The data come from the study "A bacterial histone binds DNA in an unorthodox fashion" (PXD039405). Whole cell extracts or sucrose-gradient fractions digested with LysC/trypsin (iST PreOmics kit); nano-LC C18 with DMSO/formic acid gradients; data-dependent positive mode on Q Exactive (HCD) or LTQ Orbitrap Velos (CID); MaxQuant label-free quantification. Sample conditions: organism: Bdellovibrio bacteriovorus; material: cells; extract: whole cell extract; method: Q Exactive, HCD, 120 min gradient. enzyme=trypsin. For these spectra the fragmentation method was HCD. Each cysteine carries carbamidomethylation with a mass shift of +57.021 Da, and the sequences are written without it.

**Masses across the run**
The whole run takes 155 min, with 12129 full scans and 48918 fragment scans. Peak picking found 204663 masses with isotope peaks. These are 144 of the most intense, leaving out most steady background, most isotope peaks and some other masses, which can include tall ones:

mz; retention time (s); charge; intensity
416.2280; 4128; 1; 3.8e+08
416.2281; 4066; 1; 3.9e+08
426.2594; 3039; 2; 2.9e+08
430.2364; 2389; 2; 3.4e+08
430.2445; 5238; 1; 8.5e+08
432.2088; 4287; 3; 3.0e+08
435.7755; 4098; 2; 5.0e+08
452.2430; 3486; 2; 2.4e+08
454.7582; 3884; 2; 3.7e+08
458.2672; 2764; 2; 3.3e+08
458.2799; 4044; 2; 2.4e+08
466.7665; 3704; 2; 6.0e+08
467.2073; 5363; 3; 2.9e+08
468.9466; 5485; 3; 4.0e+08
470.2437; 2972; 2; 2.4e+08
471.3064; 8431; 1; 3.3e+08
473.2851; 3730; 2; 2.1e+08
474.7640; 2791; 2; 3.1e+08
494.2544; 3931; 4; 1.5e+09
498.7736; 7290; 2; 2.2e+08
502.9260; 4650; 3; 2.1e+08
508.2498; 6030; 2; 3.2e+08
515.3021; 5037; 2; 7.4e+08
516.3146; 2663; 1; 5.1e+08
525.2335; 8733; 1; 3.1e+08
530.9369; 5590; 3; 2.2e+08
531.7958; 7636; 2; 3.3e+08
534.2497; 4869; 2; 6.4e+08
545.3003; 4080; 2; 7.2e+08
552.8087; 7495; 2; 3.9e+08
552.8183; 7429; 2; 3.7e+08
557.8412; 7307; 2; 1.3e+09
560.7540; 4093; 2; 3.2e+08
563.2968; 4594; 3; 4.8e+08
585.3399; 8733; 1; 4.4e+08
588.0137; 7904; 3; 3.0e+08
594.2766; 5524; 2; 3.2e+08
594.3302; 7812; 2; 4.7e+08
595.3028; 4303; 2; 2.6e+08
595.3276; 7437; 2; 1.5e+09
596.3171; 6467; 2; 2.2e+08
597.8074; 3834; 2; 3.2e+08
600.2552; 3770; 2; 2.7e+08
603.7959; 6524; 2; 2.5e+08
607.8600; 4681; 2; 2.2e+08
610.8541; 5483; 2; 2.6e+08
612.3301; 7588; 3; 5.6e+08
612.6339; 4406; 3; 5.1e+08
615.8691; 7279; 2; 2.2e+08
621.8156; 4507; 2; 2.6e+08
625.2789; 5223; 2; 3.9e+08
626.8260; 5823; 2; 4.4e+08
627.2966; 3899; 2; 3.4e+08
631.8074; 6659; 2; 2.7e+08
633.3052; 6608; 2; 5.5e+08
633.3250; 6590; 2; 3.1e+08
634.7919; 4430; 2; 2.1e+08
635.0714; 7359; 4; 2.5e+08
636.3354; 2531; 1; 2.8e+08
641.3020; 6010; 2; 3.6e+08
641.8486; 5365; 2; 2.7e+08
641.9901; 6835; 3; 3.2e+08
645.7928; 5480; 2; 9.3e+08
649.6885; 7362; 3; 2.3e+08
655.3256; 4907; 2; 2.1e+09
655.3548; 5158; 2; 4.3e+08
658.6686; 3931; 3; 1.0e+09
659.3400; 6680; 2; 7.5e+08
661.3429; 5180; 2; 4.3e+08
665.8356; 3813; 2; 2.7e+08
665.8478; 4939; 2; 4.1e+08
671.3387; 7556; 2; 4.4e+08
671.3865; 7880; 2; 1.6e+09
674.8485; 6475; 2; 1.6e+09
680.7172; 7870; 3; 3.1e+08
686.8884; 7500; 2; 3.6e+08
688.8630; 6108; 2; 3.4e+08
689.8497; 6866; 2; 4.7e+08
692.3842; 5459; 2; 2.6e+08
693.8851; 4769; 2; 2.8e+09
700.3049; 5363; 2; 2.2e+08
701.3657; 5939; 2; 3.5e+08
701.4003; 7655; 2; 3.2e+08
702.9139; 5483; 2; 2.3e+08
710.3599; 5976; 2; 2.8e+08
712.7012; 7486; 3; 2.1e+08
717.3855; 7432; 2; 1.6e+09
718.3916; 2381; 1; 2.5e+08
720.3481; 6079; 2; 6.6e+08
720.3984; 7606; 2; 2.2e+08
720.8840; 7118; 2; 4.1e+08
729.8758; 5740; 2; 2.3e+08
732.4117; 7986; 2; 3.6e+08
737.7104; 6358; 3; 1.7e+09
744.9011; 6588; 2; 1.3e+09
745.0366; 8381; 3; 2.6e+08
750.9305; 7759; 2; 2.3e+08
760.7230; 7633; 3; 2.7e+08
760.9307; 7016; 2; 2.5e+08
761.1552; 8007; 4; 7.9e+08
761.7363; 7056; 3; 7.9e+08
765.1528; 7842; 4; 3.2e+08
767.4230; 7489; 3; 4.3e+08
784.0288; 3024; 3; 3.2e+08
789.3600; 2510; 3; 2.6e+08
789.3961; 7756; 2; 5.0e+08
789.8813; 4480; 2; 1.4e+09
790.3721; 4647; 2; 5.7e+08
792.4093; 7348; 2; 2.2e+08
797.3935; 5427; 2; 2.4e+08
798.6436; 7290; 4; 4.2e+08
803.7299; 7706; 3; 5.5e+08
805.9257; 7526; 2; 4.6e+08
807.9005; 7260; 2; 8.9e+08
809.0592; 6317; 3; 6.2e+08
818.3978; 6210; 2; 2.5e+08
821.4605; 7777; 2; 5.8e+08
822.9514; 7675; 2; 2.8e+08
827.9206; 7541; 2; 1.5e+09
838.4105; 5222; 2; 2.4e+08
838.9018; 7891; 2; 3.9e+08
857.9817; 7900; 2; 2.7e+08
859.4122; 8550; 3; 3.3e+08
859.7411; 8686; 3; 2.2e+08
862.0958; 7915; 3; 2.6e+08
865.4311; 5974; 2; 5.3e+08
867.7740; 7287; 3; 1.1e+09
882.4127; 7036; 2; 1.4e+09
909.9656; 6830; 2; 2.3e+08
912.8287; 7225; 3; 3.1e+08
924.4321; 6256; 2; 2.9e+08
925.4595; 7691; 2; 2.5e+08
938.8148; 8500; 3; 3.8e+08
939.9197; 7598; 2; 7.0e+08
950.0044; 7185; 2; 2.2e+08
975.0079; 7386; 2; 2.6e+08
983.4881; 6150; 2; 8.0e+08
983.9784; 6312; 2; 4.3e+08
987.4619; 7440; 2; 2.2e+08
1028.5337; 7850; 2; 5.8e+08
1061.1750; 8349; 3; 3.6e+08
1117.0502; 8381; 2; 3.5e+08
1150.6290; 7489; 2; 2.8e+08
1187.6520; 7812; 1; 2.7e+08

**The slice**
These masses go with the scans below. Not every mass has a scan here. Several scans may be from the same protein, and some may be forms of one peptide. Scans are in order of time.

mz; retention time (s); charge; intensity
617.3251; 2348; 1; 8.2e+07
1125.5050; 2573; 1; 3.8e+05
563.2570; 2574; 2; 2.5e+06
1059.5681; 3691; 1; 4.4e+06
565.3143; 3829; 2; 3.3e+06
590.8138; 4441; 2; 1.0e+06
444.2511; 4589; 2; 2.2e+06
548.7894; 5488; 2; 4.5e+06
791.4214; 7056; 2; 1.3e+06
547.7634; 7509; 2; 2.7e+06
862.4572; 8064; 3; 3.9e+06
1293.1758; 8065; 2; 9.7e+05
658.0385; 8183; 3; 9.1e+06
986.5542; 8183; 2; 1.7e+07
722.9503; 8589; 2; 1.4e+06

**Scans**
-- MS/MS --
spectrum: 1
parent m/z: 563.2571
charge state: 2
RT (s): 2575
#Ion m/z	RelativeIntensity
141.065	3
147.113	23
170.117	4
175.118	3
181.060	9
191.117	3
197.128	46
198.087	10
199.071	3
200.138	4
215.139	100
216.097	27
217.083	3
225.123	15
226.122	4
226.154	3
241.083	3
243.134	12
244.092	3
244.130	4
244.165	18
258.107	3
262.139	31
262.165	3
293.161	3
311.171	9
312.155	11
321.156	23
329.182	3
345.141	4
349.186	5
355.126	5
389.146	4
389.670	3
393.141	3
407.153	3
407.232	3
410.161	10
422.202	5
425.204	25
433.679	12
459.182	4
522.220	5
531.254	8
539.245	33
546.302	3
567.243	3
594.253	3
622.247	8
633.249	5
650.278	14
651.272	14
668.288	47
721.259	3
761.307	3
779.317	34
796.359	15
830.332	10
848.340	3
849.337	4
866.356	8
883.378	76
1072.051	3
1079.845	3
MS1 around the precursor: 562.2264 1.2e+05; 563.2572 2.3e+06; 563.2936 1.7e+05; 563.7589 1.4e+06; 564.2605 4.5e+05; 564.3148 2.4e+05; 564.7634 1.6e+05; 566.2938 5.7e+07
Best hit: ELSQENYDK, confident
Identified fragments: y1 at 147.113, internal-SQ-H2O at 198.087, a2 at 215.139, internal-SQ at 216.097, b2-H2O at 225.123, b2 at 243.134, internal-EN at 244.092, y2-H2O at 244.130, internal-QE at 258.107, y2 at 262.139, internal-LSQ-H2O at 311.171, b3-H2O at 312.155, internal-LSQ at 329.182, internal-SQE at 345.141, internal-ENY-H2O at 389.146, y6-H2O++ at 389.670, internal-NYD at 393.141, internal-ENY at 407.153, y3 at 425.204, y7-NH3++ at 433.679, internal-SQEN at 459.182, y4-NH3 at 522.220, y4 at 539.245, y5-H2O at 650.278, y5 at 668.288, y6-NH3 at 779.317, y7-NH3 at 866.356, y7 at 883.378

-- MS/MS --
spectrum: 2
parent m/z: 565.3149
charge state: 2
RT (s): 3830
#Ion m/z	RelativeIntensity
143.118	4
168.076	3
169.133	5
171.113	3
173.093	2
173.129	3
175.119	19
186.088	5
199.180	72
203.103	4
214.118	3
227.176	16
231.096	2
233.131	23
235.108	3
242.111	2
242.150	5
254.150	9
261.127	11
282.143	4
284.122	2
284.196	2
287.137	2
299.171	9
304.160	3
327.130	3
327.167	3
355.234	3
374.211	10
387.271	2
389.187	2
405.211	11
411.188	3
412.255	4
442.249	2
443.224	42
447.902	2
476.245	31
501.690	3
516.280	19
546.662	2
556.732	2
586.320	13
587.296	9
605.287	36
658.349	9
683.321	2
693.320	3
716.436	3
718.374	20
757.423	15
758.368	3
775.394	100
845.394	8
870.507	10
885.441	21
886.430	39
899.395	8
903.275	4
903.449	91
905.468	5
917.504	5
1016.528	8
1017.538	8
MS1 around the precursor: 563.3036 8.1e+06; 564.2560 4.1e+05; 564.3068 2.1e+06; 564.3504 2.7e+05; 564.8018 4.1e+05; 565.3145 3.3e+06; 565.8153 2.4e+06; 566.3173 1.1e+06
Best hit: IIQGIEATER, confident
Identified fragments: internal-GI-CO at 143.118, internal-GI at 171.113, internal-AT at 173.093, y1 at 175.119, internal-QG at 186.088, a2 at 199.180, internal-TE-CO at 203.103, b2 at 227.176, internal-TE at 231.096, internal-IQ at 242.150, y2-NH3 at 287.137, internal-IQG at 299.171, y2 at 304.160, b3 at 355.234, y3 at 405.211, b4 at 412.255, y8-H2O++ at 443.224, y4 at 476.245, y5 at 605.287, y6 at 718.374, y7-NH3 at 758.368, y7 at 775.394, y8-H2O at 885.441, y8-NH3 at 886.430, y8 at 903.449, y9 at 1016.528, y9 iso1 at 1017.538
Another precursor seems to contribute: M(ox)IIVAAPSGAGK [z=2] - b2 at 261.127, b3 at 374.211, y6 at 516.280, y8 at 658.349, y9 at 757.423, y10 at 870.507

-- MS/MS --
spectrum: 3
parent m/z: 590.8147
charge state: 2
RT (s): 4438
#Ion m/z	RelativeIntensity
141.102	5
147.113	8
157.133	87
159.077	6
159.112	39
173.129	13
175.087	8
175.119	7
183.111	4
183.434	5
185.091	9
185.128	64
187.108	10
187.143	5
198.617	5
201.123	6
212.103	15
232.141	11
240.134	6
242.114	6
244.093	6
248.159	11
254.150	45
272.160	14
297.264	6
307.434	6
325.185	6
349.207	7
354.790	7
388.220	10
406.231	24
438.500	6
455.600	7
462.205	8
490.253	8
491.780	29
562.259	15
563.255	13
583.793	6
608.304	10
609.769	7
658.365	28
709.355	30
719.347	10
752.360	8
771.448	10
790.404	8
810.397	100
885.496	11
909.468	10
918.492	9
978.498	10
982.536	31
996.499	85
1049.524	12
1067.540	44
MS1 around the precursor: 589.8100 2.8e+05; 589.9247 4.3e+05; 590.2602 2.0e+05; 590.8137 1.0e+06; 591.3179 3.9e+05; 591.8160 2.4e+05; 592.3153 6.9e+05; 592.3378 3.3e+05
Best hit: not identified

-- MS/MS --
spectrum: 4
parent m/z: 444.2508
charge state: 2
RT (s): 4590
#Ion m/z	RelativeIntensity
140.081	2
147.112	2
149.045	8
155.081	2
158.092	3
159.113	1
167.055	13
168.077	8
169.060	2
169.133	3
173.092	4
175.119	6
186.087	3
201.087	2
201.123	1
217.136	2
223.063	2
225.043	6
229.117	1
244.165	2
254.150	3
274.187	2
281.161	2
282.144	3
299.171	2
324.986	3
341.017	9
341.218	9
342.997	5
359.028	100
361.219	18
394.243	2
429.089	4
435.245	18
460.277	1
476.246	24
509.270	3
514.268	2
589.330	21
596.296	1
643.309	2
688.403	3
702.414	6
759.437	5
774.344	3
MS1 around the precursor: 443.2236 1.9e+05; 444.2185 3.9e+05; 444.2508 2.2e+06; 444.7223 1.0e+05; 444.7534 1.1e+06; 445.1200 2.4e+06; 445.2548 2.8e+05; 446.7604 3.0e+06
Best hit: QGILDSVR, probable; else QGIIDSVR, unlikely
Identified fragments, assuming the first: a2 at 158.092, b2-H2O at 168.077, b2-NH3 at 169.060, y1 at 175.119, b2 at 186.087, y2 at 274.187, b3-H2O at 281.161, b3-NH3 at 282.144, b3 at 299.171, y3 at 361.219, b4-H2O at 394.243, parent-H2O++ at 435.245, y4 at 476.246, b5-H2O at 509.270, y5 at 589.330, y6 at 702.414, y7 at 759.437

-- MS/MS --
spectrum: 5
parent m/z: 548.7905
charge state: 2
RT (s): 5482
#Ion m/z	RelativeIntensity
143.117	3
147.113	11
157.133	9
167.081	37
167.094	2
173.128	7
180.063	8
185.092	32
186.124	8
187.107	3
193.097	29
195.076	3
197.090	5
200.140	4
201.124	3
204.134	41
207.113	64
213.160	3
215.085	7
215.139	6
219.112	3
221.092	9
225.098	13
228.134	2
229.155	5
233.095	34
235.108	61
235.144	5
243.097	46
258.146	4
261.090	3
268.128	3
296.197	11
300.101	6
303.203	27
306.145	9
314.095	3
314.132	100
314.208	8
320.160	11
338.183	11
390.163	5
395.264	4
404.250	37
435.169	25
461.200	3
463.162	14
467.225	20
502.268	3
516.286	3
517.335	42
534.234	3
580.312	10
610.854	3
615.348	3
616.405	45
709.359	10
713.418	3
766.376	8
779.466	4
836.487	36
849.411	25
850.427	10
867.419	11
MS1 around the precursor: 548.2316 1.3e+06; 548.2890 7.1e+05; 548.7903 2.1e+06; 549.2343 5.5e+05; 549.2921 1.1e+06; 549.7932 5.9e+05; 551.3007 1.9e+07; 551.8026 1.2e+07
Best hit: EMGYVLTVGK, confident
Identified fragments: y1 at 147.113, y2-H2O at 186.124, y2-NH3 at 187.107, y2 at 204.134, a2 at 233.095, internal-TVG at 258.146, b2 at 261.090, internal-VLT-H2O at 296.197, b3-H2O at 300.101, y3 at 303.203, internal-VLT at 314.208, internal-GYV at 320.160, y4 at 404.250, b4-H2O at 463.162, y5 at 517.335, y6 at 616.405, y7 at 779.466, y8 at 836.487

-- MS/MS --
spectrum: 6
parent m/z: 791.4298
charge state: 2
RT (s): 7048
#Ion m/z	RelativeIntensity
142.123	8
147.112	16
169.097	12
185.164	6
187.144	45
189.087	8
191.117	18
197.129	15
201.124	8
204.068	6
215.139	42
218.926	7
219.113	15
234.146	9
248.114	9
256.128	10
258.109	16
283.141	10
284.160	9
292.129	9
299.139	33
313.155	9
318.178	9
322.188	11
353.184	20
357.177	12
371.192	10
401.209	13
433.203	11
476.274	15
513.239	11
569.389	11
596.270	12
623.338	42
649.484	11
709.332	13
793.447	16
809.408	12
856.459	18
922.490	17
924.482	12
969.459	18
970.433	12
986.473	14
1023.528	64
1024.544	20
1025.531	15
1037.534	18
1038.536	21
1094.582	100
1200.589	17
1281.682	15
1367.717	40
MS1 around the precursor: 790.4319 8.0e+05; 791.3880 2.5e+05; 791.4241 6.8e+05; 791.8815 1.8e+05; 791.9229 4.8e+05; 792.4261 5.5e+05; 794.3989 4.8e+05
Best hit: not identified

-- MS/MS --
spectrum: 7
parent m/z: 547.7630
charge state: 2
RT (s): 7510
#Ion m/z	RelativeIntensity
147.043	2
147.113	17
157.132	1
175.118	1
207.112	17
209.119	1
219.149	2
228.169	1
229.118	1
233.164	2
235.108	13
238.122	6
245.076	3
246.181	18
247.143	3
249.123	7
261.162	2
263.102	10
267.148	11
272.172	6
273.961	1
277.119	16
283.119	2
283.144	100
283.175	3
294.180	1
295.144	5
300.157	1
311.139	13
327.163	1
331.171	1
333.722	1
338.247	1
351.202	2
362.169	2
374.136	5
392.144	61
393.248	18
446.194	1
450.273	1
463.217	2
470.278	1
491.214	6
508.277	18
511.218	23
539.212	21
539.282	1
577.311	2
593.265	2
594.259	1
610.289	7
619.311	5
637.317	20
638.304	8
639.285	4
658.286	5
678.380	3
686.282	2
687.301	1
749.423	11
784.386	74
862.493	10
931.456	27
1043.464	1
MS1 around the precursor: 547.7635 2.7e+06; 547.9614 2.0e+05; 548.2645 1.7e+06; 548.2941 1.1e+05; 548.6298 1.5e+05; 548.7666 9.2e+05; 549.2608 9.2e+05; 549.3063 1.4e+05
Best hit: YFFEDFVK, confident
Identified fragments: y1 at 147.113, internal-FV-CO at 219.149, y2-H2O at 228.169, internal-DF-CO at 235.108, internal-ED at 245.076, y2 at 246.181, internal-FV at 247.143, internal-FE-CO at 249.123, internal-DF at 263.102, internal-FF-CO at 267.148, internal-FE at 277.119, a2 at 283.144, internal-FF at 295.144, b2 at 311.139, internal-DFV at 362.169, internal-FED-H2O at 374.136, internal-FED at 392.144, y3 at 393.248, internal-EDFV at 491.214, y4 at 508.277, internal-FFED at 539.212, y5-H2O at 619.311, y5 at 637.317, y6 at 784.386, y7 at 931.456

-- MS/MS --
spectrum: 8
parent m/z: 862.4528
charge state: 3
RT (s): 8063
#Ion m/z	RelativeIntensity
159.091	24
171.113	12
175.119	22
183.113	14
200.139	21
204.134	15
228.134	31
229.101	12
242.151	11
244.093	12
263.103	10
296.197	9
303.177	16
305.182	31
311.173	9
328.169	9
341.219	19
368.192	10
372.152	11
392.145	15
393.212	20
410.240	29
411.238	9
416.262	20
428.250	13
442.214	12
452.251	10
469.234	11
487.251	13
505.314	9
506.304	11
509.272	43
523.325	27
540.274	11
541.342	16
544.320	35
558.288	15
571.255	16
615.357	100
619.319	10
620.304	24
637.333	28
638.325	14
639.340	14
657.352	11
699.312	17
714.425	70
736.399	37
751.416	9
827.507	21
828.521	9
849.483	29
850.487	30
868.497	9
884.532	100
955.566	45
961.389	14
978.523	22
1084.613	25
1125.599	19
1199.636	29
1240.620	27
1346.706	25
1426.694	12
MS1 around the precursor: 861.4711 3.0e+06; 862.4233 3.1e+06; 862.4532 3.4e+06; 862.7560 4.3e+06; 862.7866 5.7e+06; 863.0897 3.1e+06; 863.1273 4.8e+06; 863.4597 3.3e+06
Best hit: QVISLPMVNEQFDEAGLVAQLQR, confident
Identified fragments: internal-GL at 171.113, y1 at 175.119, a2 at 200.139, b2 at 228.134, internal-PM at 229.101, internal-QL at 242.151, internal-NE at 244.093, internal-FD at 263.103, y2 at 303.177, internal-PMV at 328.169, b3 at 341.219, internal-NEQ at 372.152, internal-FDE at 392.145, b4-H2O at 410.240, y3 at 416.262, b4 at 428.250, internal-PMVN at 442.214, b5-H2O at 523.325, y4 at 544.320, internal-PMVNE at 571.255, y5 at 615.357, internal-PMVNEQ at 699.312, y6 at 714.425, b7-H2O at 751.416, y7 at 827.507, b8-H2O at 850.487, b8 at 868.497, y8 at 884.532, y9 at 955.566, y10 at 1084.613, y11 at 1199.636, y12 at 1346.706

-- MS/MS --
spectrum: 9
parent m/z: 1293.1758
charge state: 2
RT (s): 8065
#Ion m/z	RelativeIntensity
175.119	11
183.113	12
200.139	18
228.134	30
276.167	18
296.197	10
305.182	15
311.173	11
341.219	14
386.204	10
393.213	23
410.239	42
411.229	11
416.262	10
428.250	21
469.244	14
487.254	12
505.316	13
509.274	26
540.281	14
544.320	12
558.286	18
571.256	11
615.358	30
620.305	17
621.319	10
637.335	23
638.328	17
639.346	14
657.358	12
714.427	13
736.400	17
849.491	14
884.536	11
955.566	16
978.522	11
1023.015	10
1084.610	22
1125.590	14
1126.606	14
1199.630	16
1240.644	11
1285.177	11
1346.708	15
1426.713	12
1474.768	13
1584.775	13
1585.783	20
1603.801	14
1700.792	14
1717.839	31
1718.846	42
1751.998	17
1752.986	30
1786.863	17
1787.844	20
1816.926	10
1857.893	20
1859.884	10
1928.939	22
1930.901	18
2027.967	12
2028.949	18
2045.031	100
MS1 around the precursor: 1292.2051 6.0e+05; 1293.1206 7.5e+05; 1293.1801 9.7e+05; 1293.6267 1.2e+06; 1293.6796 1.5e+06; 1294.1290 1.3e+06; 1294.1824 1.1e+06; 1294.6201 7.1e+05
Same neutral mass as scan 8, in a different charge state and at about the same time. Shared peaks include scan 8's y4, y5, y6, y8, y9, y10, y11 and y12.
Best hit: QVISLPMVNEQFDEAGLVAQLQR, confident
Identified fragments: y1 at 175.119, a2 at 200.139, b2 at 228.134, b3 at 341.219, b4-H2O at 410.239, b4-NH3 at 411.229, y3 at 416.262, b4 at 428.250, y4 at 544.320, internal-PMVNE at 571.256, y5 at 615.358, y6 at 714.427, y8 at 884.536, y9 at 955.566, y18++ at 1023.015, y10 at 1084.610, y11 at 1199.630, y12 at 1346.708, y13 at 1474.768, y14-H2O at 1585.783, y14 at 1603.801, y15 at 1717.839, y15 iso1 at 1718.846, y16 at 1816.926, y18-NH3 at 2027.967, y18 at 2045.031

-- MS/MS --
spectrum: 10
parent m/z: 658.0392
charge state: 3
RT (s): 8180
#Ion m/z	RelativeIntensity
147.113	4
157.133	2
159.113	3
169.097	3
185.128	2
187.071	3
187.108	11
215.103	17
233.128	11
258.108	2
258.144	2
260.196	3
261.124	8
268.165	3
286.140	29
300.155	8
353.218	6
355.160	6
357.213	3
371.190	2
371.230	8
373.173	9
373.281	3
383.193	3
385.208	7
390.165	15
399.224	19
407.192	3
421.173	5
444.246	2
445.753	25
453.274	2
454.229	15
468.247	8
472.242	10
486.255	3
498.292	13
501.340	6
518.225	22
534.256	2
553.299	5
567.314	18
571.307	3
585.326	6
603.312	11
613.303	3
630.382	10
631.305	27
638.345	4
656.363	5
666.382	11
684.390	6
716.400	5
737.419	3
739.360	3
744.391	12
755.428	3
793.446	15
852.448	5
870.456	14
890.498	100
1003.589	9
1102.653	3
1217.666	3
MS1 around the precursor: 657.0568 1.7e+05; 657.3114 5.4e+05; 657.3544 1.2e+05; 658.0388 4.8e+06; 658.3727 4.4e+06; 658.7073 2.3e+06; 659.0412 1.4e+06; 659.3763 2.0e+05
Best hit: VDAIVSVADVIPYEQLIK, confident
Identified fragments: y1 at 147.113, internal-AI-CO at 157.133, internal-AI at 185.128, internal-DA at 187.071, a2 at 187.108, b2 at 215.103, internal-PY-CO at 233.128, internal-EQ at 258.108, a3 at 258.144, y2 at 260.196, internal-PY at 261.124, b3 at 286.140, internal-DAI at 300.155, internal-VSVA at 357.213, internal-EQL at 371.190, a4 at 371.230, internal-SVAD at 373.173, y3 at 373.281, internal-VADV at 385.208, internal-PYE at 390.165, b4 at 399.224, internal-YEQ at 421.173, y7++ at 445.753, b5 at 498.292, y4 at 501.340, internal-PYEQ at 518.225, internal-YEQL at 534.256, b6-H2O at 567.314, b6 at 585.326, y5 at 630.382, internal-PYEQL at 631.305, b7-H2O at 666.382, b7 at 684.390, b8-H2O at 737.419, internal-PYEQLI at 744.391, b8 at 755.428, y6 at 793.446, b9-H2O at 852.448, b9 at 870.456, y7 at 890.498, y8 at 1003.589, y9 at 1102.653

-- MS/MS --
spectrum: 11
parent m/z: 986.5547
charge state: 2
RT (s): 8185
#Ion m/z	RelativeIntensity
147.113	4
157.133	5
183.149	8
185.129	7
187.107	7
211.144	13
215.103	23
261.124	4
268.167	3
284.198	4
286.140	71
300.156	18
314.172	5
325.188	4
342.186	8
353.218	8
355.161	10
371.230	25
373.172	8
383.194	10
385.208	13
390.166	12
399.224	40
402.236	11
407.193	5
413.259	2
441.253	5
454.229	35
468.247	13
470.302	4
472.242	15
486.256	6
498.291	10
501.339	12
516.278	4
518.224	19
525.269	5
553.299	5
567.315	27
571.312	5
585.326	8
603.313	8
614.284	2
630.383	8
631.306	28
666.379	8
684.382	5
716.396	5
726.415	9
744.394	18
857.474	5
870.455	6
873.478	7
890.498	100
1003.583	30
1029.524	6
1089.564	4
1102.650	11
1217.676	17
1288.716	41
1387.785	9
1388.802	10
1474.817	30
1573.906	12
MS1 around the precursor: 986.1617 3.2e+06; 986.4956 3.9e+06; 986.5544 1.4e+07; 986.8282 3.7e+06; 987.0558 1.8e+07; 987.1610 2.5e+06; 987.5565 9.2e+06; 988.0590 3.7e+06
Same neutral mass as scan 10, in a different charge state and at about the same time. Shared peaks include scan 10's b6, b9, y1, y4, y5, y7, y8 and y9.
Best hit: VDAIVSVADVIPYEQLIK, confident
Identified fragments: y1 at 147.113, internal-AI-CO at 157.133, internal-IP-CO at 183.149, internal-AI at 185.129, a2 at 187.107, internal-IP at 211.144, b2 at 215.103, internal-PY at 261.124, internal-AIV at 284.198, b3 at 286.140, internal-DAI at 300.156, a4 at 371.230, internal-SVAD at 373.172, internal-VADV at 385.208, internal-PYE at 390.166, b4 at 399.224, b5 at 498.291, y4 at 501.339, internal-PYEQ at 518.224, b6-H2O at 567.315, b6 at 585.326, y5 at 630.383, internal-PYEQL at 631.306, b7-H2O at 666.379, internal-PYEQLI at 744.394, b9 at 870.455, y7-NH3 at 873.478, y7 at 890.498, y8 at 1003.583, y9 at 1102.650, y10 at 1217.676, y11 at 1288.716, y12 at 1387.785, y13 at 1474.817

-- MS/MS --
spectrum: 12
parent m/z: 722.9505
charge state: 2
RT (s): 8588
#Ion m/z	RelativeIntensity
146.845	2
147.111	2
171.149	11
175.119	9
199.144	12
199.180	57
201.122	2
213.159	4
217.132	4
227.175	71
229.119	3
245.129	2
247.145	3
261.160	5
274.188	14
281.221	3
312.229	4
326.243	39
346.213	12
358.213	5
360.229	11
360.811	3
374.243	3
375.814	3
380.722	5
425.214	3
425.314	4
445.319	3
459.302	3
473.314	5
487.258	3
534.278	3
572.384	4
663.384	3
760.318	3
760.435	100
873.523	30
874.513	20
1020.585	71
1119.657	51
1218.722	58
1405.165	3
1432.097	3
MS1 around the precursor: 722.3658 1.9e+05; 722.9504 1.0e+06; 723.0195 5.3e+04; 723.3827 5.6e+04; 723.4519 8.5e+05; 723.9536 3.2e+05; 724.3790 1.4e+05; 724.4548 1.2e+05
Best hit: IIVVFLPFLEVR, confident
Identified fragments: internal-VV-CO at 171.149, y1 at 175.119, internal-VV at 199.144, a2 at 199.180, internal-EV-CO at 201.122, internal-IV at 213.159, internal-PF-CO at 217.132, b2 at 227.175, internal-EV at 229.119, internal-PF at 245.129, internal-VF at 247.145, internal-FL at 261.160, y2 at 274.188, internal-IVV at 312.229, b3 at 326.243, internal-VVF at 346.213, internal-FLP at 358.213, internal-VFL at 360.229, y6++ at 380.722, b4 at 425.314, internal-PFLE at 487.258, b5 at 572.384, y5 at 663.384, y6 at 760.435, y7 at 873.523, y8 at 1020.585, y9 at 1119.657, y10 at 1218.722

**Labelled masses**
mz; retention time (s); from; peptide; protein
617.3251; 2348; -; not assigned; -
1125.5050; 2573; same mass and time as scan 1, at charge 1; ELSQENYDK; Putative hydrolase (Q6MHS7)
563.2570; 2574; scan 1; ELSQENYDK; Putative hydrolase (Q6MHS7)
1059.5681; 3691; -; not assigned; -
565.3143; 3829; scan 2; IIQGIEATER; Putative hydrolase (Q6MHS7)
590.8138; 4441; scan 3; not assigned; -
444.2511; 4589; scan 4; QGILDSVR; Putative hydrolase (Q6MHS7)
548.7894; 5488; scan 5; EMGYVLTVGK; tolR
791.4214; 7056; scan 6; not assigned; -
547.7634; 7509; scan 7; YFFEDFVK; Putative hydrolase (Q6MHS7)
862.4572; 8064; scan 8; QVISLPMVNEQFDEAGLVAQLQR; tolR
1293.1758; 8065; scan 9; QVISLPMVNEQFDEAGLVAQLQR; tolR
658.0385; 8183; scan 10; VDAIVSVADVIPYEQLIK; tolR
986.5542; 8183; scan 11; VDAIVSVADVIPYEQLIK; tolR
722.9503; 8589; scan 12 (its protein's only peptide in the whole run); IIVVFLPFLEVR; PilZ domain-containing protein (Q6ML71) (rests on one peptide)

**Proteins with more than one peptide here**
- Scans 1, 2, 4 and 7: 4 peptides of Putative hydrolase (Bd3462, Q6MHS7). These scans cover residues 36-45, 148-155, 189-196 and 224-232 of its 271 residues.
- Scans 5, 8, 9, 10 and 11: 3 peptides of TolR protein (tolR, Q6MPL3). These scans cover residues 79-111 and 120-137 of its 158 residues.